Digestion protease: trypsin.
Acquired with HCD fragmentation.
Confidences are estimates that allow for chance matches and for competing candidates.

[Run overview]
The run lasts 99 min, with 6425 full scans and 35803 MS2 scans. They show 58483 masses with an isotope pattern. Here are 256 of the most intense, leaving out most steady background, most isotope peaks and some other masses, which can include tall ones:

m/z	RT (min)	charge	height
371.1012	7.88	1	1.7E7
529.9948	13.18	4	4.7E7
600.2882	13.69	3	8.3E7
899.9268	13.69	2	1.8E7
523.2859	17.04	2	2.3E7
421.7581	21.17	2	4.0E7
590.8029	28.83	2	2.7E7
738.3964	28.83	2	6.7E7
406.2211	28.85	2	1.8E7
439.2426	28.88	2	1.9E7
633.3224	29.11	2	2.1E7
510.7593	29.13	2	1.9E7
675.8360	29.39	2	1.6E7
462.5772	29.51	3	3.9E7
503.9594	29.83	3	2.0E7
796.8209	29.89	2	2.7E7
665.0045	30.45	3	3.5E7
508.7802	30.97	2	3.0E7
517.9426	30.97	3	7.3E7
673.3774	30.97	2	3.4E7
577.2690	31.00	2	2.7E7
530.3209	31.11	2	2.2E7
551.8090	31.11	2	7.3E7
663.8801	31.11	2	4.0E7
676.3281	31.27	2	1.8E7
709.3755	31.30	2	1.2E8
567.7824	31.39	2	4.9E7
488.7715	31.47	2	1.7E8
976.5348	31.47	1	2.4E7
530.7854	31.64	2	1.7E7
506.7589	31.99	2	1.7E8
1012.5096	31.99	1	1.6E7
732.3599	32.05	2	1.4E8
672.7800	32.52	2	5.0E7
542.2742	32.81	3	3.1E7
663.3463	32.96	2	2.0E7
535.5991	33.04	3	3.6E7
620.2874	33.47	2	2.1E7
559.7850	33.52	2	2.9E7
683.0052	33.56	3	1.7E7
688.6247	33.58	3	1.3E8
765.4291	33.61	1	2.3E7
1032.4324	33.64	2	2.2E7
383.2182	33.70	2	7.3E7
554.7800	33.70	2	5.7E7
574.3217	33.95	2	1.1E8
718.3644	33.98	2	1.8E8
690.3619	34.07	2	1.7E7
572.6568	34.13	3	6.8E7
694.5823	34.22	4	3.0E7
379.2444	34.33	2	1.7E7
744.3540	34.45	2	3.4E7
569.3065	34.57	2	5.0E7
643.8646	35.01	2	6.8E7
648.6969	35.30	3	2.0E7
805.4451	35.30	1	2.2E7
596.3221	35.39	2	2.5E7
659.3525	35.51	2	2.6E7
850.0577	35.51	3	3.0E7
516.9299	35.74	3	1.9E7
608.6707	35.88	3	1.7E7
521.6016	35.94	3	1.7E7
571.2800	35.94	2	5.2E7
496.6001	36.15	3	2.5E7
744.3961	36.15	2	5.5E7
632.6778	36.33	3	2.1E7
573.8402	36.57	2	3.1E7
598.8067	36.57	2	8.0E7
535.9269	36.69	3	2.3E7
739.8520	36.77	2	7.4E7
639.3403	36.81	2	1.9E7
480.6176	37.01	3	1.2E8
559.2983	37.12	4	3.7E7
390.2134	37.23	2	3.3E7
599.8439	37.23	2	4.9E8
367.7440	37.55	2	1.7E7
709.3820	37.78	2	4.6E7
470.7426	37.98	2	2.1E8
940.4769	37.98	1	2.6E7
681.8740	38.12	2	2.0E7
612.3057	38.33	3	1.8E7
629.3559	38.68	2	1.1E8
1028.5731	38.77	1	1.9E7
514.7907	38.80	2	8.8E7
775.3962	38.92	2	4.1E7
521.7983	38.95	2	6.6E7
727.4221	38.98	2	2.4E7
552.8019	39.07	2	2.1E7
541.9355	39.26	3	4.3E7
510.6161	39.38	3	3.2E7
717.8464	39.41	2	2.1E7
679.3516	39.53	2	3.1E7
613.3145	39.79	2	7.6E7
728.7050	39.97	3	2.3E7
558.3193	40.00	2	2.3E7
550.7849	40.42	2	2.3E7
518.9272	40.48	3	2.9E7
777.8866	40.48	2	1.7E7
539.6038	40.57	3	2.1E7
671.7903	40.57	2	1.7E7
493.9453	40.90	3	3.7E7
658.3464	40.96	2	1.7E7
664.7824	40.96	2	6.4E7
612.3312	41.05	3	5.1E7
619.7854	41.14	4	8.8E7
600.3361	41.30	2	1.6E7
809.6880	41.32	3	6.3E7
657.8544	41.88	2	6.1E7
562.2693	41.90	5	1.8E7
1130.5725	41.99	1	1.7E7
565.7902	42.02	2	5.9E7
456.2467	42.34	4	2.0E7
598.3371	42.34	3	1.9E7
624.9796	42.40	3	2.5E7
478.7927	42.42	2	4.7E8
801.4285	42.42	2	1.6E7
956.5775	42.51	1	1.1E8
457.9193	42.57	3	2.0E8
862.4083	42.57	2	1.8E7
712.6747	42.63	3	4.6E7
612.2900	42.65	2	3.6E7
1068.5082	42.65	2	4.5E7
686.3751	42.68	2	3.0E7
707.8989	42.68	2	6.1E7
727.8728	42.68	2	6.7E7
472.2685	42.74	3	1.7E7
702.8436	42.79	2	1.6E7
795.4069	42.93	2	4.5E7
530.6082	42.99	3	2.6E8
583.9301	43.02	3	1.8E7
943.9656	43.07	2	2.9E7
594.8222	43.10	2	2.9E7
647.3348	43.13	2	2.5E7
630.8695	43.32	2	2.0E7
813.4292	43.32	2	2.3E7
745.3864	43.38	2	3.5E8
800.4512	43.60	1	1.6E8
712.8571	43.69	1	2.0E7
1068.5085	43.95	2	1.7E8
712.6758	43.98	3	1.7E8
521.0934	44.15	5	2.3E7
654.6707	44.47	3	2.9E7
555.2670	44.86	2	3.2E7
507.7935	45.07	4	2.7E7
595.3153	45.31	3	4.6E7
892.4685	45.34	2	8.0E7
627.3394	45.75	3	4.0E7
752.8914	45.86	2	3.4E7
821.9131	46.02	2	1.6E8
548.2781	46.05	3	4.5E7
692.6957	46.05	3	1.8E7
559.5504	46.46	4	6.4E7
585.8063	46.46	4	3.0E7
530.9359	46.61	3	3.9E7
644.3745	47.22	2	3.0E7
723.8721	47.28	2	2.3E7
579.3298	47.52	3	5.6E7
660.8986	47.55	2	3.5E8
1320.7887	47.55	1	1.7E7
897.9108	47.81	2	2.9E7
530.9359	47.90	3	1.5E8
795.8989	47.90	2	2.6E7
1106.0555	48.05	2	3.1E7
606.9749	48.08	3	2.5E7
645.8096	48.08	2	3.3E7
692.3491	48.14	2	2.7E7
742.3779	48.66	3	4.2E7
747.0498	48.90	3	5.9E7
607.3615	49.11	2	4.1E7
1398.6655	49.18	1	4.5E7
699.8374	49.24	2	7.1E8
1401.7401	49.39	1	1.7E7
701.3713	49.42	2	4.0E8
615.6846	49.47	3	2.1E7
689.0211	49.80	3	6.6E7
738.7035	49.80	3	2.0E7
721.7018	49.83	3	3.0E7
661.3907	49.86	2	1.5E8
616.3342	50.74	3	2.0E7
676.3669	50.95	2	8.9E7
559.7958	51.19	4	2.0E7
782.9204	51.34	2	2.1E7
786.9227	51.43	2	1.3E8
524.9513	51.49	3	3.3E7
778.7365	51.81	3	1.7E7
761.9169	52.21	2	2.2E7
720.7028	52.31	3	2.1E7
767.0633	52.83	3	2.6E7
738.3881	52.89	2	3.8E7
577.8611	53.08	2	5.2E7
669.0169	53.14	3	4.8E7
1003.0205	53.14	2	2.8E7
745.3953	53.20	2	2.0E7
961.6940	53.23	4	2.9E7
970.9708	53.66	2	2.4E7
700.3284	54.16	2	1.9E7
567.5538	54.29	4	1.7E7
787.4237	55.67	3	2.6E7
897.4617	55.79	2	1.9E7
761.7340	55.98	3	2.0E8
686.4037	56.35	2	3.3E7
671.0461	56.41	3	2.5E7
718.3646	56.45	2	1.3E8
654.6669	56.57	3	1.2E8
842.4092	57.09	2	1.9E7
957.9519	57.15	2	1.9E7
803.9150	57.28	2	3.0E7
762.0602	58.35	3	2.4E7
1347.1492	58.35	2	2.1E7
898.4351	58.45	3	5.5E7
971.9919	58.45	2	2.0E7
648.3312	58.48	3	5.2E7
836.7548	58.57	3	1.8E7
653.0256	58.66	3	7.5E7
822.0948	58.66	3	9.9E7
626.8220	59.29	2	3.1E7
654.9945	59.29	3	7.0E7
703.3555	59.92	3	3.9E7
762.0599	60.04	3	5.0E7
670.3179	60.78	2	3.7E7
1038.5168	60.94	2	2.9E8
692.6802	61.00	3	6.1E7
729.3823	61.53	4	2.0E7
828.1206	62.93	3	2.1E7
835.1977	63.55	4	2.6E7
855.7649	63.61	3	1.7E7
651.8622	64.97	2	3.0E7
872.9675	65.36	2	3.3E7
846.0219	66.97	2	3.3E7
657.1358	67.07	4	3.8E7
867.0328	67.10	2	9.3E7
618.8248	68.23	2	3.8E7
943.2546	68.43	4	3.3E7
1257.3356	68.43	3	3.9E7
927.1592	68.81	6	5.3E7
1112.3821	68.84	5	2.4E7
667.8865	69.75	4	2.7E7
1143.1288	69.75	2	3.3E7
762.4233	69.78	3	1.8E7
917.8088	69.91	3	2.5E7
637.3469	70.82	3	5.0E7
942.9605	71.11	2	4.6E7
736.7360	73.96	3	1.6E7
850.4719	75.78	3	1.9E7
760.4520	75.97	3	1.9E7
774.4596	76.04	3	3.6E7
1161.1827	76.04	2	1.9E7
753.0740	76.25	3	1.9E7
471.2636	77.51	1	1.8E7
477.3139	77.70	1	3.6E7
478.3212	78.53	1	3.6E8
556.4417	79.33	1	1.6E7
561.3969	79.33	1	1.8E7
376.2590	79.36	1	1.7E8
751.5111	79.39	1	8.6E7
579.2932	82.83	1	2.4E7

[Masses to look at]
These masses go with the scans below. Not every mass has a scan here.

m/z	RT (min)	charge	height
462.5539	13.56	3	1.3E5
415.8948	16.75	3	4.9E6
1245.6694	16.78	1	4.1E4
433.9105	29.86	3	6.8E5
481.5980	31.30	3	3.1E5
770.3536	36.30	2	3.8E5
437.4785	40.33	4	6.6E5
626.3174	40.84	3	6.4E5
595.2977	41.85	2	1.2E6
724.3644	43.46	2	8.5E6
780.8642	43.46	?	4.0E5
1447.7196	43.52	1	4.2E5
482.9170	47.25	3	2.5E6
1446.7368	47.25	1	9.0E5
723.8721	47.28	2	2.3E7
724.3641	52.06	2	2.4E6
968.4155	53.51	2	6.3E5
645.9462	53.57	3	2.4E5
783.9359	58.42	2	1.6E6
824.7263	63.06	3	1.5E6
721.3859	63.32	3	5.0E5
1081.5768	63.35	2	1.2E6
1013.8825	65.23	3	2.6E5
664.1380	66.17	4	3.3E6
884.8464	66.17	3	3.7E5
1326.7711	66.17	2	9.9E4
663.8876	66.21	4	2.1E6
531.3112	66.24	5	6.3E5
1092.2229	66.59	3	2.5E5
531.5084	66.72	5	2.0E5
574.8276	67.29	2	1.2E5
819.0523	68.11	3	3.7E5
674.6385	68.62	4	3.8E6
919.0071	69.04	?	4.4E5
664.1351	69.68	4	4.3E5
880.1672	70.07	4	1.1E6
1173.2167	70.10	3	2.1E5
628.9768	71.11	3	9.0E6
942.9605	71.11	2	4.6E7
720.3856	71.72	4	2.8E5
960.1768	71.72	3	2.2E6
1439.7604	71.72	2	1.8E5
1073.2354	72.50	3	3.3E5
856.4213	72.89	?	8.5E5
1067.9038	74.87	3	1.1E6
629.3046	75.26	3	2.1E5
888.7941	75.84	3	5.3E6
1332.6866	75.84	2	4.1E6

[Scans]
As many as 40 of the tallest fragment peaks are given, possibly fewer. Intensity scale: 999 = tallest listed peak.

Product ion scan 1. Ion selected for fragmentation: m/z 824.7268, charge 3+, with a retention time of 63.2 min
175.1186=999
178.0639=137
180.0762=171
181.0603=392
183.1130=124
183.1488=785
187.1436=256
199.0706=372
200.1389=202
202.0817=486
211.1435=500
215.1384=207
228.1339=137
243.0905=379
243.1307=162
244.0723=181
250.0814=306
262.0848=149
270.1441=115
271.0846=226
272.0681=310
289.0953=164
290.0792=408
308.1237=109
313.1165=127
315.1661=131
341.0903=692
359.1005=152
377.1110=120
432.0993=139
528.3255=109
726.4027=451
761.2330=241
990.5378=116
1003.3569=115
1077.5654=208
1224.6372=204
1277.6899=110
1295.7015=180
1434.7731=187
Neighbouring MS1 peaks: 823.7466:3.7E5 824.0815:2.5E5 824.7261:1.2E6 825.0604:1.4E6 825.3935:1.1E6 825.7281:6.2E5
Peptide: QC[Carbamidomethyl]C[Carbamidomethyl]ESNLEPLFSGYIETLRR
Estimated confidence: tentative
Fragment ions: 175.1186 [y1] | 726.4027 [y12 2+] | 272.0681 [b2-NH3] | 761.2330 [b6-H2O] | 271.0846 [b2-H2O] | 1077.5654 [y9-NH3] | 1224.6372 [y10-NH3] | 1434.7731 [y12-NH3] | 289.0953 [b2] | 359.1005 [int(C[Carbamidomethyl]ES-H2O)] | 432.0993 [b3-NH3] | 315.1661 [int(SNL)] | 377.1110 [int(C[Carbamidomethyl]ES)] | 990.5378 [y8-NH3] | 1003.3569 [b8-H2O] | 528.3255 [y4-NH3] | 308.1237 [int(SGY)]

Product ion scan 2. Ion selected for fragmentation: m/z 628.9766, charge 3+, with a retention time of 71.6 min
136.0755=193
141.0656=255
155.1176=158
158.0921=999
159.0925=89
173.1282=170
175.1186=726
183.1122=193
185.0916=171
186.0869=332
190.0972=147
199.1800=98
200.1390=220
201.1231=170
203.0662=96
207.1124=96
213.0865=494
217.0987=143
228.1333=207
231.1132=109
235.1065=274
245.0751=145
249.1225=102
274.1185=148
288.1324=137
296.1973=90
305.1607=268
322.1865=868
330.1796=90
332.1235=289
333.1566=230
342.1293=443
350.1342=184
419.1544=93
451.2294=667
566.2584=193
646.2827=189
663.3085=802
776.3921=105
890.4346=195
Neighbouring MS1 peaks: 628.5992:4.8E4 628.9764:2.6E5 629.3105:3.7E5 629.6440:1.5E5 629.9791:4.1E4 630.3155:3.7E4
Peptide: NAFSDFSLLNLPDEFR
Estimated confidence: confident
Fragment ions: 158.0921 [a2] | 322.1865 [y2] | 663.3085 [y5] | 175.1186 [y1] | 451.2294 [y3] | 213.0865 [int(PD)] | 342.1293 [int(PDE)] | 186.0869 [b2] | 332.1235 [int(FSD-H2O)] | 235.1065 [int(FS)] | 305.1607 [a3] | 333.1566 [b3] | 200.1390 [int(LN-CO)] | 228.1333 [int(LN)] | 890.4346 [y7] | 183.1122 [int(SL-H2O)] | 566.2584 [y4] | 646.2827 [y5-NH3] | 350.1342 [int(FSD)] | 185.0916 [int(PD-CO)] | 173.1282 [int(SL-CO)] | 201.1231 [int(SL)] | 245.0751 [int(DE)] | 217.0987 [int(FS-H2O)] | 776.3921 [y6] | 207.1124 [int(FS-CO)] | 203.0662 [int(SD)]

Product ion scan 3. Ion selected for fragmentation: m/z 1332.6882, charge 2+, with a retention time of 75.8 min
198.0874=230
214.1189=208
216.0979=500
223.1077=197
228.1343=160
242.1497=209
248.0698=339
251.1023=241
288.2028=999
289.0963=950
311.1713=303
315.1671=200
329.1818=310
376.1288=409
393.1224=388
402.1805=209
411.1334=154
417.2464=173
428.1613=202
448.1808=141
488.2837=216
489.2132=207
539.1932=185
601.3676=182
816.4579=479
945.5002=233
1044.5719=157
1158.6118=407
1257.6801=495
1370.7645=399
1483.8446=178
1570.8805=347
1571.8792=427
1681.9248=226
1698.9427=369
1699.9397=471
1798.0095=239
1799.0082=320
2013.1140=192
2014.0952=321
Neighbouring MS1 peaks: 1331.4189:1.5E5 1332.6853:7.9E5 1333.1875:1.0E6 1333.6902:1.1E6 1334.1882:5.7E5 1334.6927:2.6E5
Peptide: YSC[Carbamidomethyl]QLNQVQSLIVSVESQLAEIR
Estimated confidence: confident
Fragment ions: 288.2028 [y2] | 816.4579 [y7] | 376.1288 [int(SC[Carbamidomethyl]Q)] | 393.1224 [b3-H2O] | 329.1818 [int(QSL)] | 311.1713 [int(QSL-H2O)] | 251.1023 [b2] | 945.5002 [y8] | 488.2837 [y4] | 402.1805 [int(C[Carbamidomethyl]QL)] | 489.2132 [int(SC[Carbamidomethyl]QL)] | 315.1671 [int(VQS)] | 223.1077 [a2] | 2013.1140 [y18] | 539.1932 [b4] | 601.3676 [y5] | 417.2464 [y3] | 1044.5719 [y9] | 411.1334 [b3]

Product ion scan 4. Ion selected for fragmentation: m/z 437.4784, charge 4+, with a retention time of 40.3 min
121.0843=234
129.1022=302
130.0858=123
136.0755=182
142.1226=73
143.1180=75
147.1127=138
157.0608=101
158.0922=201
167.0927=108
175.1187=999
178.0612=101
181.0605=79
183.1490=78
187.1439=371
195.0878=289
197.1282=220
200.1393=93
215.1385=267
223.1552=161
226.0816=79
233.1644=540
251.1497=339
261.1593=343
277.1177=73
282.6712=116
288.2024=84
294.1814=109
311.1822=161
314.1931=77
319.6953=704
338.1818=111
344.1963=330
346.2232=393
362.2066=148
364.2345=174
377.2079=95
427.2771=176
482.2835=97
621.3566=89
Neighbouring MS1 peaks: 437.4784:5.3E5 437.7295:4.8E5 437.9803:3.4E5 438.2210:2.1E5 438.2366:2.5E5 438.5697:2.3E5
Peptide: FLTLFENEN[Deamidated]GHIRR
Estimated confidence: leaning
Fragment ions: 175.1187 [y1] | 319.6953 [y5 2+] | 233.1644 [a2] | 187.1439 [int(LT-CO)] | 261.1593 [b2] | 251.1497 [int(HI)] | 344.1963 [b3-H2O] | 195.0878 [int(GH)] | 215.1385 [int(LT)] | 197.1282 [int(LT-H2O)] | 158.0922 [y1-NH3] | 427.2771 [y3-NH3] | 311.1822 [y5-NH3 2+] | 223.1552 [int(HI-CO)] | 362.2066 [b3] | 282.6712 [y4-NH3 2+] | 167.0927 [int(GH-CO)] | 377.2079 [y6 2+] | 621.3566 [y5-NH3] | 314.1931 [y2-NH3] | 277.1177 [int(FE)]

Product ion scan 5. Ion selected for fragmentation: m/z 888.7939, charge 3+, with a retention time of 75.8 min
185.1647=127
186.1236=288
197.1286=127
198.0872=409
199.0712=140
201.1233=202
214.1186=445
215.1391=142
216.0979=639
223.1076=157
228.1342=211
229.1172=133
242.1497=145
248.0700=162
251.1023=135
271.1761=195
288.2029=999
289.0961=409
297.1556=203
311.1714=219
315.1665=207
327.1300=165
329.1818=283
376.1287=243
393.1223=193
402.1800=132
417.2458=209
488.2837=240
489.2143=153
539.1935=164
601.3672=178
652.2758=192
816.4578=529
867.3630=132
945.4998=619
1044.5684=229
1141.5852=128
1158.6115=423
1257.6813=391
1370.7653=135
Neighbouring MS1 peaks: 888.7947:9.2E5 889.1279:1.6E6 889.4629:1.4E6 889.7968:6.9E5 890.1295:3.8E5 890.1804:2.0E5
The same neutral mass as scan 3, at another charge and at about the same time. Shared peaks include scan 3's b4, y2, y3, y4, y5, y7, y8 and y9.
Peptide: YSC[Carbamidomethyl]QLNQVQSLIVSVESQLAEIR
Estimated confidence: fairly confident
Fragment ions: 288.2029 [y2] | 945.4998 [y8] | 816.4578 [y7] | 329.1818 [int(QSL)] | 376.1287 [int(SC[Carbamidomethyl]Q)] | 488.2837 [y4] | 1044.5684 [y9] | 311.1714 [int(QSL-H2O)] | 417.2458 [y3] | 315.1665 [int(VQS)] | 297.1556 [int(VQS-H2O)] | 271.1761 [y2-NH3] | 393.1223 [b3-H2O] | 652.2758 [b5] | 601.3672 [y5] | 539.1935 [b4] | 223.1076 [a2] | 489.2143 [int(SC[Carbamidomethyl]QL)] | 251.1023 [b2] | 402.1800 [int(C[Carbamidomethyl]QL)]

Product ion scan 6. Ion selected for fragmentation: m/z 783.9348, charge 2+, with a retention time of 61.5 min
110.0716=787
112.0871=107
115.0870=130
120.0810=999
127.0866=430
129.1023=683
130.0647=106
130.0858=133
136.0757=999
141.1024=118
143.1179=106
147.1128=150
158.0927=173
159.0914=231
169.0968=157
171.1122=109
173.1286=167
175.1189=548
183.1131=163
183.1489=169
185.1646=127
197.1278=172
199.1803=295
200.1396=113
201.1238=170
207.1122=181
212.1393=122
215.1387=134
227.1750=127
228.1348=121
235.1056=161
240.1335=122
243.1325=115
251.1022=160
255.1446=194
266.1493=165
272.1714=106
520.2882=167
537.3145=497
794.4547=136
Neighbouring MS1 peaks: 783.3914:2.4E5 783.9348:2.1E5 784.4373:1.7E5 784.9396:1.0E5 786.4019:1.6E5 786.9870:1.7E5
Peptide: LLGNFDLSGIPPAPR
Estimated confidence: fairly confident
Fragment ions: 120.0810 [imm. F] | 175.1189 [y1] | 537.3145 [y5] | 199.1803 [a2] | 255.1446 [y2-NH3] | 158.0927 [y1-NH3] | 520.2882 [y5-NH3] | 266.1493 [int(PPA)] | 794.4547 [y8] | 227.1750 [b2] | 112.0871 [imm. R-NH3] | 272.1714 [y2]

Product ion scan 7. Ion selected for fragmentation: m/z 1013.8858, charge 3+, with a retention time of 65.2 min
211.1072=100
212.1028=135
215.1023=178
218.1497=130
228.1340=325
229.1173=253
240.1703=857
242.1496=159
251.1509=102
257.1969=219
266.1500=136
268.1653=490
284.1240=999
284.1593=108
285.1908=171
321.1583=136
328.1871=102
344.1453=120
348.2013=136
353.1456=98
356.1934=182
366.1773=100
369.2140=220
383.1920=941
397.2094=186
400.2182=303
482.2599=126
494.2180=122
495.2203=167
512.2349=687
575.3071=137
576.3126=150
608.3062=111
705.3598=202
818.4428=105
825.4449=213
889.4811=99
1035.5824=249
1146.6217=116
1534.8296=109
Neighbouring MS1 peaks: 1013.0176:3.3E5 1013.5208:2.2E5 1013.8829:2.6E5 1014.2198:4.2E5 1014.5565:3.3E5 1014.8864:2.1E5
Peptide: K[Carbamyl]LDVVSPVPADIDIANSVQPIHIDEIAK
Estimated confidence: tentative
Fragment ions: 284.1240 [int(PAD)] | 383.1920 [b3-NH3] | 512.2349 [int(PADID)] | 268.1653 [b2-NH3] | 400.2182 [b3] | 1035.5824 [y9] | 257.1969 [a2] | 825.4449 [y7] | 705.3598 [int(PIHIDE)] | 397.2094 [int(PADI)] | 285.1908 [b2] | 495.2203 [int(HIDE)] | 576.3126 [int(PIHID)] | 575.3071 [y5] | 348.2013 [int(PIH)] | 266.1500 [int(VSP-H2O)] | 218.1497 [y2] | 482.2599 [b4-NH3] | 344.1453 [int(DID)] | 1146.6217 [b11-H2O] | 1534.8296 [y14] | 284.1593 [int(VSP)] | 328.1871 [int(LDV)] | 366.1773 [int(HID)] | 889.4811 [b17 2+]

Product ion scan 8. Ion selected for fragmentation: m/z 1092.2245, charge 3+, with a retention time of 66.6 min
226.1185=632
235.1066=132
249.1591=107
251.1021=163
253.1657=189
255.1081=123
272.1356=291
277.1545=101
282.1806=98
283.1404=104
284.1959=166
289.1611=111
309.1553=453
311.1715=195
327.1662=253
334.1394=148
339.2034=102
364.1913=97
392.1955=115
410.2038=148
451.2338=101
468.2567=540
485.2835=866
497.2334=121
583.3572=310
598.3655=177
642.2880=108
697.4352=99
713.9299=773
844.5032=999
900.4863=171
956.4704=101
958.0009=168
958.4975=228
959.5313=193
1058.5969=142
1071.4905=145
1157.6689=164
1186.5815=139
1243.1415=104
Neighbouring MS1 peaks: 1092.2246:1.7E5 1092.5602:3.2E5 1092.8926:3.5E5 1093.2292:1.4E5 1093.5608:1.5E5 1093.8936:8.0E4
Peptide: IPAGTTSYLVNQDDEEDLRVVDFVIPVNR
Estimated confidence: fairly confident
Fragment ions: 844.5032 [y7] | 485.2835 [y4] | 713.9299 [y12 2+] | 226.1185 [int(PAG)] | 468.2567 [y4-NH3] | 272.1356 [y2-NH3] | 327.1662 [int(PAGT)] | 958.4975 [y16 2+ isotope] | 311.1715 [int(PVN)] | 959.5313 [y8] | 598.3655 [y5] | 900.4863 [y15 2+] | 958.0009 [y16 2+] | 1157.6689 [y10] | 251.1021 [int(SY)] | 1058.5969 [y9] | 289.1611 [y2] | 249.1591 [int(YL-CO)] | 339.2034 [b4] | 277.1545 [int(YL)] | 697.4352 [y6] | 282.1806 [b3]

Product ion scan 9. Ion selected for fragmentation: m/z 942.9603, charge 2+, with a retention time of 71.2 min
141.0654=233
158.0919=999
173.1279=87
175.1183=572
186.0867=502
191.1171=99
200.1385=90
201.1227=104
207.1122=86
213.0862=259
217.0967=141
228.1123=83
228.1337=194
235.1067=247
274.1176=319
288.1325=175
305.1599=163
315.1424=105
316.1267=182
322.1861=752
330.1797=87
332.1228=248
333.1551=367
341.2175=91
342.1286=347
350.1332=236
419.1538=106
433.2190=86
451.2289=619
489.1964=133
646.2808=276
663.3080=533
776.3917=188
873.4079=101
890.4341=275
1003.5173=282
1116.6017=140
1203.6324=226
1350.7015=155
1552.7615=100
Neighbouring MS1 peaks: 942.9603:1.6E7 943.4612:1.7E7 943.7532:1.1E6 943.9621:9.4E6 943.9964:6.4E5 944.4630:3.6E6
Same neutral mass as scan 2, in a different charge state and at about the same time. Recurring here: scan 2's b2, b3, y1, y2, y3, y5, y6 and y7.
Peptide: NAFSDFSLLNLPDEFR
Estimated confidence: confident
Fragment ions: 158.0919 [a2] | 322.1861 [y2] | 451.2289 [y3] | 175.1183 [y1] | 663.3080 [y5] | 186.0867 [b2] | 333.1551 [b3] | 342.1286 [int(PDE)] | 1003.5173 [y8] | 646.2808 [y5-NH3] | 890.4341 [y7] | 213.0862 [int(PD)] | 332.1228 [int(FSD-H2O)] | 235.1067 [int(FS)] | 350.1332 [int(FSD)] | 1203.6324 [y10] | 228.1337 [int(LN)] | 776.3917 [y6] | 316.1267 [b3-NH3] | 305.1599 [a3] | 1350.7015 [y11] | 217.0967 [int(FS-H2O)] | 1116.6017 [y9] | 489.1964 [int(PDEF)] | 315.1424 [b3-H2O] | 201.1227 [int(SL)] | 873.4079 [y7-NH3] | 1552.7615 [y13] | 341.2175 [int(LLN)] | 200.1385 [int(LN-CO)] | 173.1279 [int(SL-CO)] | 207.1122 [int(FS-CO)] | 433.2190 [y3-H2O]

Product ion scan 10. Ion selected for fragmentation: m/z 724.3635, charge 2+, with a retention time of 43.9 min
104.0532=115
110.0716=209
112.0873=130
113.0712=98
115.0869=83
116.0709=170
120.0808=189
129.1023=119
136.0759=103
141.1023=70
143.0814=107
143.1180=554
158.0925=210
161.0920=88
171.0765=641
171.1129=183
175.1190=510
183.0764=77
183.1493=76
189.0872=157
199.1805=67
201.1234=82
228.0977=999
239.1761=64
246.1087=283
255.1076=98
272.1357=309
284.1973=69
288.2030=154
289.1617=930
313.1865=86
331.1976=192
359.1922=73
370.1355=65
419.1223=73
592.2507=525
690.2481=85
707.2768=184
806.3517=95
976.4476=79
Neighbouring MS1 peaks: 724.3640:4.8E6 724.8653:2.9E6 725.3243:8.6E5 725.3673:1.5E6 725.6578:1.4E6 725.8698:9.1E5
Peptide: STGIIGIVN[Deamidated]GMDNR
Estimated confidence: confident
Fragment ions: 228.0977 [b3-H2O] | 289.1617 [y2] | 171.0765 [b2-H2O] | 143.1180 [int(GI-CO)] | 592.2507 [y5] | 175.1190 [y1] | 272.1357 [y2-NH3] | 246.1087 [b3] | 158.0925 [y1-NH3] | 331.1976 [a4] | 707.2768 [y6] | 171.1129 [int(GI)] | 189.0872 [b2] | 112.0873 [imm. R-NH3] | 104.0532 [imm. M] | 806.3517 [y7] | 161.0920 [a2] | 690.2481 [y6-NH3] | 976.4476 [y9] | 359.1922 [b4] | 419.1223 [int(N[Deamidated]GMD)] | 284.1973 [int(GII)]

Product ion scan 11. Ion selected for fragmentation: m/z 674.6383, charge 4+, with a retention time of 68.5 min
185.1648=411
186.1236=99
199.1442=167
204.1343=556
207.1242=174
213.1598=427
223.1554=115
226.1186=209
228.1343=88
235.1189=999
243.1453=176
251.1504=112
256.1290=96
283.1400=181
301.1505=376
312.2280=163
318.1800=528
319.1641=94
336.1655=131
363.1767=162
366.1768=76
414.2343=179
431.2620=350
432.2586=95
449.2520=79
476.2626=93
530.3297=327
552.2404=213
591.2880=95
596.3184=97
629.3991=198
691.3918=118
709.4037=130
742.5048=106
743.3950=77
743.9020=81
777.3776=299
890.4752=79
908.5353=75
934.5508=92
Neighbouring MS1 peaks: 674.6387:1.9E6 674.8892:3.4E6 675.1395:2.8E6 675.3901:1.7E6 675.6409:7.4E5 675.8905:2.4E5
Peptide: [Carbamyl]-AKPHTIFLPQHIDADLILVVLNGK
Estimated confidence: doubtful
Alternatives: AK[Carbamyl]PHTIFLPQHIDADLILVVLNGK - doubtful
Fragment ions, assuming the first: 204.1343 [y2] | 318.1800 [y3] | 301.1505 [y3-NH3] | 431.2620 [y4] | 530.3297 [y5] | 226.1186 [b2-NH3] | 629.3991 [y6] | 414.2343 [y4-NH3] | 243.1453 [b2] | 312.2280 [int(LVV)] | 363.1767 [int(PQH)] | 336.1655 [int(PHT)] | 709.4037 [int(PHTIFL)] | 691.3918 [b6] | 186.1236 [y2-H2O] | 596.3184 [int(PHTIF)] | 591.2880 [int(PQHID)] | 476.2626 [int(LPQH)] | 449.2520 [int(PHTI)] | 366.1768 [int(HID)]

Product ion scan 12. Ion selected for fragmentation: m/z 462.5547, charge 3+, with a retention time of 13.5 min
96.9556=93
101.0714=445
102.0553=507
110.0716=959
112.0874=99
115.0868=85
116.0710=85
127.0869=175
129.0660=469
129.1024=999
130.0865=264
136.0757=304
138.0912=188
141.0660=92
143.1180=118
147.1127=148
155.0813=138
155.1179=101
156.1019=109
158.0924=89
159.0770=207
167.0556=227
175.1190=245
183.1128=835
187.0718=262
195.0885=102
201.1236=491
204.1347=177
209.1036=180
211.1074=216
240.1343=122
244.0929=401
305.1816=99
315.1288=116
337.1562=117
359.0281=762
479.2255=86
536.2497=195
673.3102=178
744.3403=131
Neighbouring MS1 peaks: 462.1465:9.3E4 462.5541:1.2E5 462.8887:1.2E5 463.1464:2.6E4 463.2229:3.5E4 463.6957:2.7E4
Peptide: EVGADAVAHGC[Propionamide]TGK
Estimated confidence: fairly confident
Fragment ions: 129.1024 [y1-H2O] | 110.0716 [imm. H] | 102.0553 [a1] | 201.1236 [a2] | 244.0929 [int(GAD)] | 130.0865 [y1-NH3] | 211.1074 [b2-H2O] | 536.2497 [y5] | 673.3102 [y6] | 204.1347 [y2] | 147.1127 [y1] | 744.3403 [y7] | 337.1562 [y6 2+] | 315.1288 [int(GADA)] | 305.1816 [y3] | 479.2255 [y4]

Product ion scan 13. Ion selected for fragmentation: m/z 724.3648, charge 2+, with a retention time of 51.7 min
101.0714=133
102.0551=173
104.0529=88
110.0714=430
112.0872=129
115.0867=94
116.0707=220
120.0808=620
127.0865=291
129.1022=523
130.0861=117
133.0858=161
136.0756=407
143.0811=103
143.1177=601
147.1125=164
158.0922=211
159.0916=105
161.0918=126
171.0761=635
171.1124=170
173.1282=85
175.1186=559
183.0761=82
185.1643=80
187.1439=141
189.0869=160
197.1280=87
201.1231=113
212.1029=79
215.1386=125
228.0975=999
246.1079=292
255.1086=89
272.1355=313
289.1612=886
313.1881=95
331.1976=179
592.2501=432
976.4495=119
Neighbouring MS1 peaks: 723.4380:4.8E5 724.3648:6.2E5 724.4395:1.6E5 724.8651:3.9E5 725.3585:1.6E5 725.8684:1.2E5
The same precursor as scan 10, but 8 min later. Shared peaks include that scan's b2, b3, y1, y2, y5 and y9.
Peptide: STGIIGIVN[Deamidated]GMDNR
Estimated confidence: leaning
Fragment ions: 228.0975 [b3-H2O] | 289.1612 [y2] | 171.0761 [b2-H2O] | 143.1177 [int(GI-CO)] | 175.1186 [y1] | 592.2501 [y5] | 272.1355 [y2-NH3] | 246.1079 [b3] | 158.0922 [y1-NH3] | 171.1124 [int(GI)] | 189.0869 [b2] | 112.0872 [imm. R-NH3] | 161.0918 [a2] | 976.4495 [y9] | 104.0529 [imm. M]

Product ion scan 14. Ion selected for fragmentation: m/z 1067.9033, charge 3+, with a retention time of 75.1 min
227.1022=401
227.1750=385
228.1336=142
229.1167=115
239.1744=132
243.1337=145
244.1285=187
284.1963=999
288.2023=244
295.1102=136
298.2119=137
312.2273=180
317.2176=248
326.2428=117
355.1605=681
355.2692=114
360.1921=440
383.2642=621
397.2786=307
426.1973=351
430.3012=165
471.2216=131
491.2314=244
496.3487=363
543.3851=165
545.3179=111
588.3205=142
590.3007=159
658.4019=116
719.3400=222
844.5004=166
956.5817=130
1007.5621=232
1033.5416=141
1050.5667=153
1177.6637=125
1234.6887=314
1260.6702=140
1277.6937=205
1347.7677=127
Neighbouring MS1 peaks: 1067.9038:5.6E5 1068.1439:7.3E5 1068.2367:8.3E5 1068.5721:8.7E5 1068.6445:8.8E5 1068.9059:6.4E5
Peptide: none found

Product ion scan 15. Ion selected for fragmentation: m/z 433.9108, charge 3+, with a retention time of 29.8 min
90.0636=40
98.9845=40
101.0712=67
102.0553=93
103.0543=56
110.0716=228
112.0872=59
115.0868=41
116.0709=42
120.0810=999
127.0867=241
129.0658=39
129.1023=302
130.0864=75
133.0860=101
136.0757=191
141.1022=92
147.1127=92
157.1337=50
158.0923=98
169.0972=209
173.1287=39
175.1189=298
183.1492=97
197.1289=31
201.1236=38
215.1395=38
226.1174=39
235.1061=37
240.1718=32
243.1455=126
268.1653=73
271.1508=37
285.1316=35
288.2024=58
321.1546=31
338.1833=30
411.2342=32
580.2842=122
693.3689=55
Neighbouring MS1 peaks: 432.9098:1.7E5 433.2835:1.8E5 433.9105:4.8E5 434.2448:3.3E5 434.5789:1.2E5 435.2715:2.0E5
Peptide: AK[Carbamyl]PAVPLGANYR
Estimated confidence: tentative
Alternatives: [Carbamyl]-AKPAVPLGANYR - doubtful
Fragment ions, assuming the first: 175.1189 [y1] | 136.0757 [imm. Y] | 243.1455 [b2] | 580.2842 [y5] | 158.0923 [y1-NH3] | 268.1653 [int(PAV)] | 112.0872 [imm. R-NH3] | 693.3689 [y6] | 226.1174 [b2-NH3] | 411.2342 [b4] | 321.1546 [y2-NH3] | 338.1833 [y2]

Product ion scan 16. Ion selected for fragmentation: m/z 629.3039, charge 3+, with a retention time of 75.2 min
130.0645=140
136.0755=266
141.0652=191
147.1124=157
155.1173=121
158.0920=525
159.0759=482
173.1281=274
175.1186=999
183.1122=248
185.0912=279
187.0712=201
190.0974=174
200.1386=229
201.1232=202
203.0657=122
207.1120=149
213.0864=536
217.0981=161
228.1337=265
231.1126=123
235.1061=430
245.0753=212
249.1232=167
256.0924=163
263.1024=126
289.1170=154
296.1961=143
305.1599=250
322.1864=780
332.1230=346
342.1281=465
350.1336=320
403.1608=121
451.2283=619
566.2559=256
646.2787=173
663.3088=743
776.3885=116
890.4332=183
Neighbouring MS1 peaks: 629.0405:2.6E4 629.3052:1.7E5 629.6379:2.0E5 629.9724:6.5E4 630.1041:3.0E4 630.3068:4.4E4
Compared with scan 2, the neutral mass is about 0.98 Da heavier. The peaks in common include scan 2's y1, y2, y3, y4, y5, y6 and y7. Moved by the same mass: that scan's b2 to 187.0712.
Peptide: N[Deamidated]AFSDFSLLNLPDEFR
Estimated confidence: fairly confident
Fragment ions: 175.1186 [y1] | 322.1864 [y2] | 663.3088 [y5] | 451.2283 [y3] | 213.0864 [int(PD)] | 158.0920 [y1-NH3] | 159.0759 [a2] | 342.1281 [int(PDE)] | 235.1061 [int(FS)] | 332.1230 [int(FSD-H2O)] | 350.1336 [int(FSD)] | 185.0912 [int(PD-CO)] | 173.1281 [int(SL-CO)] | 228.1337 [int(LN)] | 566.2559 [y4] | 305.1599 [y2-NH3] | 183.1122 [int(SL-H2O)] | 200.1386 [int(LN-CO)] | 245.0753 [int(DE)] | 201.1232 [int(SL)] | 187.0712 [b2] | 890.4332 [y7] | 646.2787 [y5-NH3] | 217.0981 [int(FS-H2O)] | 207.1120 [int(FS-CO)] | 263.1024 [int(DF)] | 203.0657 [int(SD)] | 403.1608 [b4-H2O] | 776.3885 [y6]

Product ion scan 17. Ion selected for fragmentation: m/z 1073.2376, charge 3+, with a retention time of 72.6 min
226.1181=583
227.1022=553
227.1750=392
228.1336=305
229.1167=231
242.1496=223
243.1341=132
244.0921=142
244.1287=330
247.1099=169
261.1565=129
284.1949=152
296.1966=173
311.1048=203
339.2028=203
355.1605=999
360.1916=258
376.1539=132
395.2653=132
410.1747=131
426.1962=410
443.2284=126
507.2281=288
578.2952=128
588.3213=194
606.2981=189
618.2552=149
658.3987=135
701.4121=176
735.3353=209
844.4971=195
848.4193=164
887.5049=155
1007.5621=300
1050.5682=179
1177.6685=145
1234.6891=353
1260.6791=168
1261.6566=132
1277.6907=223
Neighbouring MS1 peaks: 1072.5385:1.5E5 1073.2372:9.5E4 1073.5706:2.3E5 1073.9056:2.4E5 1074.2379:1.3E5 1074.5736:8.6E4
Peptide: no peptide assigned

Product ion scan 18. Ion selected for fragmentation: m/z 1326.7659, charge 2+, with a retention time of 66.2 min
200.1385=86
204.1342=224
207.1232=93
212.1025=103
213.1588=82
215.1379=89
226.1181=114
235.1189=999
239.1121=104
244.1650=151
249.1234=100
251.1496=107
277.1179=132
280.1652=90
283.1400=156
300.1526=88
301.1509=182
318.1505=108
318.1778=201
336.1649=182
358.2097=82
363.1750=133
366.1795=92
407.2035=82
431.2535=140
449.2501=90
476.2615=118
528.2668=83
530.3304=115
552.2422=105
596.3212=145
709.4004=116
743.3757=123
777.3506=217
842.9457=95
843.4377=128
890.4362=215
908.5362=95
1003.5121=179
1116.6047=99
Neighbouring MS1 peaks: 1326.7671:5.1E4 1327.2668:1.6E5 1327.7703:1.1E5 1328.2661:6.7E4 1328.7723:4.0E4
Peptide: AKPHTIFLPQHIDADLILVVLNGK
Estimated confidence: fairly confident
Fragment ions: 204.1342 [y2] | 318.1778 [y3] | 336.1649 [int(PHT)] | 301.1509 [y3-NH3] | 596.3212 [int(PHTIF)] | 363.1750 [int(PQH)] | 476.2615 [int(LPQH)] | 709.4004 [int(PHTIFL)] | 530.3304 [y5] | 908.5362 [b8] | 842.9457 [b15 2+] | 366.1795 [int(HID)] | 280.1652 [b3-NH3] | 449.2501 [int(PHTI)] | 200.1385 [b2]

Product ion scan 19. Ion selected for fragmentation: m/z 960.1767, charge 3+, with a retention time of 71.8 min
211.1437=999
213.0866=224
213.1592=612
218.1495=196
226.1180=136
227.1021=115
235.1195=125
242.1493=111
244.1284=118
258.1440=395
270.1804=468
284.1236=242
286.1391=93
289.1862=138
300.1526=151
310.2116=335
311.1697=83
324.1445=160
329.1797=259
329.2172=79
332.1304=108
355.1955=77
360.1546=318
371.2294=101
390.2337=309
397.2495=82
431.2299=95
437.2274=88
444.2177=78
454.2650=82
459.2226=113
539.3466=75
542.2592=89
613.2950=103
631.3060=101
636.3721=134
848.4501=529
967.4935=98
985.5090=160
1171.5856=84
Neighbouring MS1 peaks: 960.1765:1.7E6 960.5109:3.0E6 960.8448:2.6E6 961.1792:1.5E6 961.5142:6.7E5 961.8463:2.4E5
Peptide: VIGEPIVSGLALDGSWLWHPDFVTAAK
Estimated confidence: fairly confident
Fragment ions: 213.1592 [b2] | 848.4501 [y8] | 270.1804 [b3] | 258.1440 [int(SGL)] | 310.2116 [int(PIV)] | 360.1546 [int(PDF)] | 390.2337 [y4] | 329.1797 [int(SGLA)] | 284.1236 [int(GEP)] | 218.1495 [y2] | 985.5090 [y9] | 300.1526 [int(IGE)] | 289.1862 [y3] | 226.1180 [int(VSG-H2O)] | 636.3721 [y6] | 244.1284 [int(VSG)] | 459.2226 [int(PDFV)] | 242.1493 [int(GLA)] | 631.3060 [int(PDFVTA)] | 967.4935 [y9-H2O] | 286.1391 [int(LDG)] | 437.2274 [int(LWH)] | 1171.5856 [y10] | 454.2650 [int(PIVSG)]

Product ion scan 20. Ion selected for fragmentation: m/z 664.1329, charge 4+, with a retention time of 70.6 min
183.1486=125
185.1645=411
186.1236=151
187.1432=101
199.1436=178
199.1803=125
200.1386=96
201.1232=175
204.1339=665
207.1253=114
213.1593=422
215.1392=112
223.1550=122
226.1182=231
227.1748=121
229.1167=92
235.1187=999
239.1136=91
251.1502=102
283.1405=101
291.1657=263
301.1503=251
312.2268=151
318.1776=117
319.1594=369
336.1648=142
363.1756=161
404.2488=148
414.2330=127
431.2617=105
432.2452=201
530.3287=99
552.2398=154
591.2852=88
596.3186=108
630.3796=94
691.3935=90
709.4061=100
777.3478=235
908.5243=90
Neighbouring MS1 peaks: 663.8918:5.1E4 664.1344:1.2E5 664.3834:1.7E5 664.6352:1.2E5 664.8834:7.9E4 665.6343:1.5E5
Against scan 18, the neutral mass is about 0.99 Da heavier. Shared peaks include scan 18's b2, b8 and y2. Shifted by that mass: scan 18's y3 to 319.1594.
Peptide: AKPHTIFLPQHIDADLILVVLN[Deamidated]GK
Estimated confidence: leaning
Fragment ions: 204.1339 [y2] | 319.1594 [y3] | 301.1503 [y3-H2O] | 432.2452 [y4] | 186.1236 [y2-H2O] | 414.2330 [y4-H2O] | 200.1386 [b2] | 630.3796 [y6] | 908.5243 [b8]

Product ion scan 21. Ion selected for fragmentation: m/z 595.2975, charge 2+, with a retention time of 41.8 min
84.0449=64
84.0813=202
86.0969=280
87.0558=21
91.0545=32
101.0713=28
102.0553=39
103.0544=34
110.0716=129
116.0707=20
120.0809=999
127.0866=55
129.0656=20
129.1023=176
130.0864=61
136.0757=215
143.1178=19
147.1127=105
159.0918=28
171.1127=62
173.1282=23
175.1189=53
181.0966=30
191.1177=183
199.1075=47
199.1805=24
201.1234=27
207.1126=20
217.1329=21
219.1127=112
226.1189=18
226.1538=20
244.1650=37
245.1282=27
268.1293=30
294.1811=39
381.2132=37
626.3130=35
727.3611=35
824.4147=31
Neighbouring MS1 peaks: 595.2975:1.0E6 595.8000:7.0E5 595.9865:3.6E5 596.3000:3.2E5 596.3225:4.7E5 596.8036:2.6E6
Peptide: FAFPTSSASFK
Estimated confidence: confident
Fragment ions: 120.0809 [imm. F] | 84.0813 [imm. K-NH3] | 191.1177 [a2] | 129.1023 [y1-H2O] | 219.1127 [b2] | 147.1127 [y1] | 171.1127 [int(PT-CO)] | 130.0864 [y1-NH3] | 199.1075 [int(PT)] | 294.1811 [y2] | 381.2132 [y3] | 727.3611 [y7] | 626.3130 [y6] | 824.4147 [y8] | 181.0966 [int(PT-H2O)] | 245.1282 [int(FP)] | 217.1329 [int(FP-CO)]

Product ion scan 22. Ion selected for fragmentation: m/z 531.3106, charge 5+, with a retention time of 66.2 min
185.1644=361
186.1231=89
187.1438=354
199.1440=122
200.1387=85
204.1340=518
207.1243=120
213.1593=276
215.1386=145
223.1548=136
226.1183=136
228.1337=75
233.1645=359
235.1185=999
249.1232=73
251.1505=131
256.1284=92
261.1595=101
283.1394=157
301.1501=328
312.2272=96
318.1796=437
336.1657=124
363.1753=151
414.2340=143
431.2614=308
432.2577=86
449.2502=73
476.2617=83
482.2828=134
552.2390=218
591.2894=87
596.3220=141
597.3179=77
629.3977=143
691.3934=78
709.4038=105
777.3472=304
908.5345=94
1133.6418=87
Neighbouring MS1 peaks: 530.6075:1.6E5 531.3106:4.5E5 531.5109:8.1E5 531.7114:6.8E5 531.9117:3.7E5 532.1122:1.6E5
The same neutral mass as scan 18, in a different charge state and at about the same time. Shared peaks include that scan's b2, b8, y2 and y3.
Peptide: AKPHTIFLPQHIDADLILVVLNGK
Estimated confidence: fairly confident
Fragment ions: 204.1340 [y2] | 318.1796 [y3] | 301.1501 [y3-NH3] | 431.2614 [y4] | 363.1753 [int(PQH)] | 414.2340 [y4-NH3] | 629.3977 [y6] | 596.3220 [int(PHTIF)] | 336.1657 [int(PHT)] | 709.4038 [int(PHTIFL)] | 312.2272 [int(LVV)] | 908.5345 [b8] | 186.1231 [y2-H2O] | 1133.6418 [b10] | 591.2894 [int(PQHID)] | 200.1387 [b2] | 476.2617 [int(LPQH)] | 449.2502 [int(PHTI)]

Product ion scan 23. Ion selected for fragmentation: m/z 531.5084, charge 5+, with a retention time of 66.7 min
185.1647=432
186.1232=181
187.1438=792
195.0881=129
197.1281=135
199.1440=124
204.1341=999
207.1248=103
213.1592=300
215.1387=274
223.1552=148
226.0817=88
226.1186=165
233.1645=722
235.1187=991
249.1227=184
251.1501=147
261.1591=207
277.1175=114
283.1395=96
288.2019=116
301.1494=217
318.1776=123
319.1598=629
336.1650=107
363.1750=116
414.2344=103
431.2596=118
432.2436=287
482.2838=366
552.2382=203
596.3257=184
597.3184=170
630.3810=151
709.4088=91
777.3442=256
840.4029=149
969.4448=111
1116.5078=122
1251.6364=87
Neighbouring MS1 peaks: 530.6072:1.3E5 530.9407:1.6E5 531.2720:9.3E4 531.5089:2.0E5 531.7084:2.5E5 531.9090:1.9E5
Against scan 22, this peptide measures about 0.99 Da heavier. Recurring here: scan 22's y2. Shifted by that mass: scan 22's y3 to 319.1598, y4 to 432.2436, y6 to 630.3810.
Peptide: AKPHTIFLPQHIDADLILVVLN[Deamidated]GK
Estimated confidence: tentative
Fragment ions: 204.1341 [y2] | 319.1598 [y3] | 432.2436 [y4] | 301.1494 [y3-H2O] | 186.1232 [y2-H2O] | 630.3810 [y6] | 363.1750 [int(PQH)] | 336.1650 [int(PHT)] | 414.2344 [y4-H2O]

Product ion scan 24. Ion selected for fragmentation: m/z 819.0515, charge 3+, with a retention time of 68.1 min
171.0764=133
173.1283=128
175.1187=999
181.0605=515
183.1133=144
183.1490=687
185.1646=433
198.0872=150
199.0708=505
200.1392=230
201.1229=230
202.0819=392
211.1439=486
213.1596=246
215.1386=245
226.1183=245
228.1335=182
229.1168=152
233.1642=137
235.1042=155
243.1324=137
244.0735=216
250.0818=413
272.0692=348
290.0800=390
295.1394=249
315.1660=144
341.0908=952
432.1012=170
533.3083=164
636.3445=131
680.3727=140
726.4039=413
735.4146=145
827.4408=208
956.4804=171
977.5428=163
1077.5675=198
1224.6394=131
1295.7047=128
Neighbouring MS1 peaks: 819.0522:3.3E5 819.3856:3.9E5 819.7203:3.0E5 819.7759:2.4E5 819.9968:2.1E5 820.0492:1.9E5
Peptide: [Gln->pyro-Glu]-QC[Carbamidomethyl]C[Carbamidomethyl]ESNLEPLFSGYIETLRR
Estimated confidence: tentative
Fragment ions: 175.1187 [y1] | 726.4039 [y12 2+] | 272.0692 [b2] | 244.0735 [a2] | 1077.5675 [y9-NH3] | 432.1012 [b3] | 315.1660 [int(SNL)] | 1224.6394 [y10-NH3]

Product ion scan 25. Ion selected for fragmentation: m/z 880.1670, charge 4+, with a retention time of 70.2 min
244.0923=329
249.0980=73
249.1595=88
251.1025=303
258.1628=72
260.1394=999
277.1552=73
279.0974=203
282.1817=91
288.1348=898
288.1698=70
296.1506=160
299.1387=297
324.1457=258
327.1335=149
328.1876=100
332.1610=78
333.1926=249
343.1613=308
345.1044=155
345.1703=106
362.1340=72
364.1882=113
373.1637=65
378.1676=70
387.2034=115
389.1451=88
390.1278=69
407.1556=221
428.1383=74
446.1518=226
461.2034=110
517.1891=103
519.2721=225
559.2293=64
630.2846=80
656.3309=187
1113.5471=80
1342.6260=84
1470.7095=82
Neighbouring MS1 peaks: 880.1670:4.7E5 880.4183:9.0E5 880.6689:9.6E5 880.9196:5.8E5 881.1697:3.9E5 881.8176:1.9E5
Peptide: TWVQDYVSLYYATDNDIKNDSELQHWWK
Estimated confidence: fairly confident
Fragment ions: 260.1394 [y3 2+] | 288.1348 [b2] | 244.0923 [int(QD)] | 343.1613 [int(VQD)] | 251.1025 [int(DY-CO)] | 299.1387 [int(YY-CO)] | 324.1457 [int(HW)] | 333.1926 [y2] | 446.1518 [int(TDND)] | 519.2721 [y3] | 407.1556 [int(QDY)] | 279.0974 [int(DY)] | 656.3309 [y4] | 296.1506 [int(HW-CO)] | 345.1044 [int(DND)] | 327.1335 [int(YY)] | 387.2034 [b3] | 364.1882 [int(SLY)] | 345.1703 [int(WW-CO)] | 249.1595 [int(LY-CO)] | 1342.6260 [y10] | 1470.7095 [y11] | 630.2846 [b5] | 1113.5471 [y8] | 277.1552 [int(LY)] | 378.1676 [int(DYV)] | 373.1637 [int(WW)]

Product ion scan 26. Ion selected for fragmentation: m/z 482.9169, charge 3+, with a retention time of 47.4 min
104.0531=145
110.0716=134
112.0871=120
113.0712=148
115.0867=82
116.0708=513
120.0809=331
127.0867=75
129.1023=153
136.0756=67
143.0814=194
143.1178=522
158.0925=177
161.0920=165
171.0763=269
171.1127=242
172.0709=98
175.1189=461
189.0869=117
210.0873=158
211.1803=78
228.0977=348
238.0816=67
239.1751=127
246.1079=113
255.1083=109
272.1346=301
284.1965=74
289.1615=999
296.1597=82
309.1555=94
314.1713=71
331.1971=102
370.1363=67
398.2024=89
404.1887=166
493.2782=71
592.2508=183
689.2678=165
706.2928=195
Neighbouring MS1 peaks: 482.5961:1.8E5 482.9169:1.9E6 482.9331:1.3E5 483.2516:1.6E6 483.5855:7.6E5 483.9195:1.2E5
Relative to scan 10, this peptide measures about 0.98 Da lighter. Shared peaks include that scan's b2, b3, y1, y2 and y5. Moved by the same mass: that scan's y6 to 706.2928.
Peptide: STGIIGIVNGMDNR
Estimated confidence: confident
Fragment ions: 289.1615 [y2] | 143.1178 [int(GI-CO)] | 175.1189 [y1] | 228.0977 [b3-H2O] | 272.1346 [y2-NH3] | 171.0763 [b2-H2O] | 171.1127 [int(GI)] | 706.2928 [y6] | 592.2508 [y5] | 158.0925 [y1-NH3] | 404.1887 [y3] | 689.2678 [y6-NH3] | 161.0920 [a2] | 104.0531 [imm. M] | 112.0871 [imm. R-NH3] | 189.0869 [b2] | 246.1079 [b3] | 172.0709 [int(NG)] | 284.1965 [int(GII)]

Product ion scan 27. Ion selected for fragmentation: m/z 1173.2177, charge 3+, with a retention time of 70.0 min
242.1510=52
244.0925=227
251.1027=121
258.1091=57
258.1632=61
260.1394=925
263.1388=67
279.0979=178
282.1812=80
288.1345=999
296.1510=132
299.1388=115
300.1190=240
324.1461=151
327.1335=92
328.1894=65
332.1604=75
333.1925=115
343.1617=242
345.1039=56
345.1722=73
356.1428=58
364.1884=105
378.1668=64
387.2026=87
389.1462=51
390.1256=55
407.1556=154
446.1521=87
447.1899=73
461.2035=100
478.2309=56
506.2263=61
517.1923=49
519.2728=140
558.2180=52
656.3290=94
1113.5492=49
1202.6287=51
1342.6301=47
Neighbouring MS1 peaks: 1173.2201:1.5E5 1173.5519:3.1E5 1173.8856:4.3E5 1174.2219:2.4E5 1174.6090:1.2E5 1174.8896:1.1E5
The same neutral mass as scan 25, at another charge and at about the same time. Recurring here: scan 25's b2, b3, y2, y3, y3 2+, y4, y8 and y10.
Peptide: TWVQDYVSLYYATDNDIKNDSELQHWWK
Estimated confidence: fairly confident
Fragment ions: 288.1345 [b2] | 260.1394 [y3 2+] | 343.1617 [int(VQD)] | 244.0925 [int(QD)] | 279.0979 [int(DY)] | 407.1556 [int(QDY)] | 324.1461 [int(HW)] | 519.2728 [y3] | 296.1510 [int(HW-CO)] | 251.1027 [int(DY-CO)] | 333.1925 [y2] | 299.1388 [int(YY-CO)] | 364.1884 [int(SLY)] | 656.3290 [y4] | 327.1335 [int(YY)] | 446.1521 [int(TDND)] | 387.2026 [b3] | 263.1388 [int(YV)] | 378.1668 [int(DYV)] | 506.2263 [int(VQDY)] | 345.1039 [int(DND)] | 242.1510 [int(LQ)] | 1113.5492 [y8] | 1342.6301 [y10]

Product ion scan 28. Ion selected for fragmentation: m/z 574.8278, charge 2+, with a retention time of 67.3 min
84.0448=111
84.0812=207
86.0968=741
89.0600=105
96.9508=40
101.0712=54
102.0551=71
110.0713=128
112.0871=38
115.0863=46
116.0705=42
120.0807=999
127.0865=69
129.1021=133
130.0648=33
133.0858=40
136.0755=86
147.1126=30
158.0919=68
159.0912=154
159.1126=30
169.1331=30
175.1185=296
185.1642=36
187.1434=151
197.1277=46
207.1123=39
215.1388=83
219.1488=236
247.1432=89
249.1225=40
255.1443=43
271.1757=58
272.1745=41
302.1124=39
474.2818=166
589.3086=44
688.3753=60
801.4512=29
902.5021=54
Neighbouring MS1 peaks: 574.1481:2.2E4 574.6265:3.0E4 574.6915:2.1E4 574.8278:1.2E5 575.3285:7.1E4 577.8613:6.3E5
Peptide: VFTIVDWLR
Estimated confidence: confident
Fragment ions: 120.0807 [imm. F] | 86.0968 [imm. L/I] | 175.1185 [y1] | 219.1488 [a2] | 474.2818 [y3] | 159.0912 [imm. W] | 187.1434 [int(TI-CO)] | 247.1432 [b2] | 215.1388 [int(TI)] | 158.0919 [y1-NH3] | 688.3753 [y5] | 271.1757 [y2-NH3] | 902.5021 [y7] | 197.1277 [int(TI-H2O)] | 589.3086 [y4] | 249.1225 [int(FT)] | 302.1124 [int(DW)] | 112.0871 [imm. R-NH3] | 801.4512 [y6]

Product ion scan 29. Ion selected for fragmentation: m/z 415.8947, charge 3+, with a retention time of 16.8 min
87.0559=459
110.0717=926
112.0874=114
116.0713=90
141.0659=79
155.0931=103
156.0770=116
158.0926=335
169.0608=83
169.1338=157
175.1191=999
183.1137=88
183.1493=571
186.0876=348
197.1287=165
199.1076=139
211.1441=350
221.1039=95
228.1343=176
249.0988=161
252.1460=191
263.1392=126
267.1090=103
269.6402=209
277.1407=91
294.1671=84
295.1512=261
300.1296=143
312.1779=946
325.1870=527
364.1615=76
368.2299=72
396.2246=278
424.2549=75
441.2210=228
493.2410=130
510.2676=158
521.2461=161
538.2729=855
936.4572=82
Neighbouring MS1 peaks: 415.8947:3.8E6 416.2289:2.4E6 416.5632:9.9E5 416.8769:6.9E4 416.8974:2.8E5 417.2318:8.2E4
Peptide: VPLNANVPEHR
Estimated confidence: confident
Fragment ions: 175.1191 [y1] | 312.1779 [y2] | 110.0717 [imm. H] | 538.2729 [y4] | 183.1493 [int(PL-CO)] | 325.1870 [int(PLN)] | 87.0559 [imm. N] | 211.1441 [int(PL)] | 186.0876 [int(NA)] | 158.0926 [y1-NH3] | 396.2246 [int(PLNA)] | 295.1512 [y2-NH3] | 441.2210 [y3] | 269.6402 [y4 2+] | 228.1343 [int(LN)] | 197.1287 [b2] | 521.2461 [y4-NH3] | 249.0988 [int(EH-H2O)] | 510.2676 [int(PLNAN)] | 169.1338 [a2] | 300.1296 [int(NAN)] | 112.0874 [imm. R-NH3] | 267.1090 [int(EH)] | 294.1671 [y2-H2O] | 936.4572 [y8] | 364.1615 [int(PEH)] | 424.2549 [b4]

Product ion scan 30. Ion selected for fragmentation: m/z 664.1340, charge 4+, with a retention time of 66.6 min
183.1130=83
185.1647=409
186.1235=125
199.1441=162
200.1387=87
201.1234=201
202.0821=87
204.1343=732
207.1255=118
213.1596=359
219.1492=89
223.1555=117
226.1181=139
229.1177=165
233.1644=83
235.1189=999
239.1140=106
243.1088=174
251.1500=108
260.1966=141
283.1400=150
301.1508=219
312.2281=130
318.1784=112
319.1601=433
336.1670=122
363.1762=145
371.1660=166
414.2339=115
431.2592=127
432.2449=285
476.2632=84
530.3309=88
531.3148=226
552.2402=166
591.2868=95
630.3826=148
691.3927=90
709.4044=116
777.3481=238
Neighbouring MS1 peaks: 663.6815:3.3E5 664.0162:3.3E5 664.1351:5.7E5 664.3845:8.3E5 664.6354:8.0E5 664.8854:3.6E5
Against scan 18, the neutral mass is about 0.99 Da heavier. Shared peaks include that scan's b2 and y2. Shifted by that mass: that scan's y3 to 319.1601, y5 to 531.3148.
Peptide: AKPHTIFLPQHIDADLILVVLN[Deamidated]GK
Estimated confidence: fairly confident
Fragment ions: 204.1343 [y2] | 319.1601 [y3] | 432.2449 [y4] | 531.3148 [y5] | 301.1508 [y3-H2O] | 630.3826 [y6] | 363.1762 [int(PQH)] | 312.2281 [int(LVV)] | 186.1235 [y2-H2O] | 336.1670 [int(PHT)] | 709.4044 [int(PHTIFL)] | 414.2339 [y4-H2O] | 591.2868 [int(PQHID)] | 200.1387 [b2] | 476.2632 [int(LPQH)] | 183.1130 [b2-NH3]

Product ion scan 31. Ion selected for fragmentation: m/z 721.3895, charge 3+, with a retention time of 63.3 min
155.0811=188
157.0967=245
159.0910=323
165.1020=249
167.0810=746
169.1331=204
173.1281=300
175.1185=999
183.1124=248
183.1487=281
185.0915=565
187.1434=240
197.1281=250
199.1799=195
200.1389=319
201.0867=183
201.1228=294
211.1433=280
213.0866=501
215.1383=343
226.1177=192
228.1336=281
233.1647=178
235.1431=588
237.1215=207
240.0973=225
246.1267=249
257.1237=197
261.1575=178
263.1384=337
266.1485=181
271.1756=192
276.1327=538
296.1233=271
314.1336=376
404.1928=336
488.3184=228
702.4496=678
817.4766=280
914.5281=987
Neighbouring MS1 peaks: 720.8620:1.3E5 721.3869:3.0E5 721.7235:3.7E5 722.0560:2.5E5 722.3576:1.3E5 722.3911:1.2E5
Peptide: FQQVYVAEPSVPDTISILR
Estimated confidence: fairly confident
Fragment ions: 175.1185 [y1] | 914.5281 [y8] | 702.4496 [y6] | 276.1327 [b2] | 314.1336 [int(EPS)] | 404.1928 [b3] | 817.4766 [y7] | 296.1233 [int(EPS-H2O)] | 488.3184 [y4] | 271.1756 [y2-NH3]

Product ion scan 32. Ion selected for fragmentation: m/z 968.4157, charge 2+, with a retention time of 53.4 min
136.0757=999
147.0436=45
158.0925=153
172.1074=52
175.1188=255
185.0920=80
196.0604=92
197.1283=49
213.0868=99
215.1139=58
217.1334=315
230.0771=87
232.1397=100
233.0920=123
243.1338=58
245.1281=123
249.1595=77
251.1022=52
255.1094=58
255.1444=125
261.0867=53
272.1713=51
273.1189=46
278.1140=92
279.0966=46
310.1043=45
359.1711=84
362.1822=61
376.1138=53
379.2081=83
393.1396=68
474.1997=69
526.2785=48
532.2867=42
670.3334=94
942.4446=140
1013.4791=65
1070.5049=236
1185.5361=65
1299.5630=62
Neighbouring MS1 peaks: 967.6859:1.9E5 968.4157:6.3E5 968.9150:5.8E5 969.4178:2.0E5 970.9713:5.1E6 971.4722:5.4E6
Peptide: YNDPFNDGAGSQGSFFGR
Estimated confidence: confident
Fragment ions: 136.0757 [imm. Y] | 217.1334 [int(PF-CO)] | 175.1188 [y1] | 1070.5049 [y11] | 158.0925 [y1-NH3] | 942.4446 [y9] | 245.1281 [int(PF)] | 232.1397 [y2] | 213.0868 [int(DP)] | 670.3334 [y6] | 278.1140 [b2] | 230.0771 [int(ND)] | 359.1711 [int(PFN)] | 379.2081 [y3] | 185.0920 [int(DP-CO)] | 474.1997 [int(NDPF)] | 393.1396 [b3] | 1185.5361 [y12] | 1013.4791 [y10] | 1299.5630 [y13] | 362.1822 [y3-NH3] | 255.1094 [int(GSQ-H2O)] | 215.1139 [y2-NH3] | 376.1138 [b3-NH3] | 261.0867 [b2-NH3] | 526.2785 [y4] | 273.1189 [int(GSQ)]

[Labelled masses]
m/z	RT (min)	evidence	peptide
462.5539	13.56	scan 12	EVGADAVAHGC[Propionamide]TGK
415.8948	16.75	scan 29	VPLNANVPEHR
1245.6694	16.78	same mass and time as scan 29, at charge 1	VPLNANVPEHR
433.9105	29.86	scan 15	AK[Carbamyl]PAVPLGANYR (site uncertain)
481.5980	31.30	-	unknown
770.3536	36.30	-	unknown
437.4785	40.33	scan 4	FLTLFENEN[Deamidated]GHIRR (uncertain)
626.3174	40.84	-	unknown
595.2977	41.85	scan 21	FAFPTSSASFK
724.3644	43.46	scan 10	STGIIGIVN[Deamidated]GMDNR
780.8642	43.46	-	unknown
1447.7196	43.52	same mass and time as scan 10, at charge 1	STGIIGIVN[Deamidated]GMDNR
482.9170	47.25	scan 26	STGIIGIVNGMDNR
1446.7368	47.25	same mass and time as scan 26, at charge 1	STGIIGIVNGMDNR
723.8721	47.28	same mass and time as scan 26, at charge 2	STGIIGIVNGMDNR
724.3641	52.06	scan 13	STGIIGIVN[Deamidated]GMDNR (uncertain)
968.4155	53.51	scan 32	YNDPFNDGAGSQGSFFGR
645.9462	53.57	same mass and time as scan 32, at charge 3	YNDPFNDGAGSQGSFFGR
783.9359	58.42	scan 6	LLGNFDLSGIPPAPR
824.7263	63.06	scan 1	QC[Carbamidomethyl]C[Carbamidomethyl]ESNLEPLFSGYIETLRR (uncertain)
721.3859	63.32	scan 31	FQQVYVAEPSVPDTISILR
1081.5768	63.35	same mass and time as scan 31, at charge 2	FQQVYVAEPSVPDTISILR
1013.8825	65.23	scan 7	K[Carbamyl]LDVVSPVPADIDIANSVQPIHIDEIAK (only a guess)
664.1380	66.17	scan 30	AKPHTIFLPQHIDADLILVVLN[Deamidated]GK
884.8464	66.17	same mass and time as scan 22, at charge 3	AKPHTIFLPQHIDADLILVVLNGK
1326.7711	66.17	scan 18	AKPHTIFLPQHIDADLILVVLNGK
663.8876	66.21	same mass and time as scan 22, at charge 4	AKPHTIFLPQHIDADLILVVLNGK
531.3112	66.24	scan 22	AKPHTIFLPQHIDADLILVVLNGK
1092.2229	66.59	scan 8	IPAGTTSYLVNQDDEEDLRVVDFVIPVNR
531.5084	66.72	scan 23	AKPHTIFLPQHIDADLILVVLN[Deamidated]GK (uncertain)
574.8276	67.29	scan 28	VFTIVDWLR
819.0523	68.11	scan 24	[Gln->pyro-Glu]-QC[Carbamidomethyl]C[Carbamidomethyl]ESNLEPLFSGYIETLRR (uncertain)
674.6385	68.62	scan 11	[Carbamyl]-AKPHTIFLPQHIDADLILVVLNGK (only a guess)
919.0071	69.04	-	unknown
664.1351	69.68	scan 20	AKPHTIFLPQHIDADLILVVLN[Deamidated]GK (uncertain)
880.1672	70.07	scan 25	TWVQDYVSLYYATDNDIKNDSELQHWWK
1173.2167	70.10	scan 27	TWVQDYVSLYYATDNDIKNDSELQHWWK
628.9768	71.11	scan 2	NAFSDFSLLNLPDEFR
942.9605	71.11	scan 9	NAFSDFSLLNLPDEFR
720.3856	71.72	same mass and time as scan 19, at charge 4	VIGEPIVSGLALDGSWLWHPDFVTAAK
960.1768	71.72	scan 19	VIGEPIVSGLALDGSWLWHPDFVTAAK
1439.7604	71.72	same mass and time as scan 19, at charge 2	VIGEPIVSGLALDGSWLWHPDFVTAAK
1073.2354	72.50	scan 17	unknown
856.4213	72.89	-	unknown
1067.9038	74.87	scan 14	unknown
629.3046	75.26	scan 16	N[Deamidated]AFSDFSLLNLPDEFR
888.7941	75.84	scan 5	YSC[Carbamidomethyl]QLNQVQSLIVSVESQLAEIR
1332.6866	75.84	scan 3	YSC[Carbamidomethyl]QLNQVQSLIVSVESQLAEIR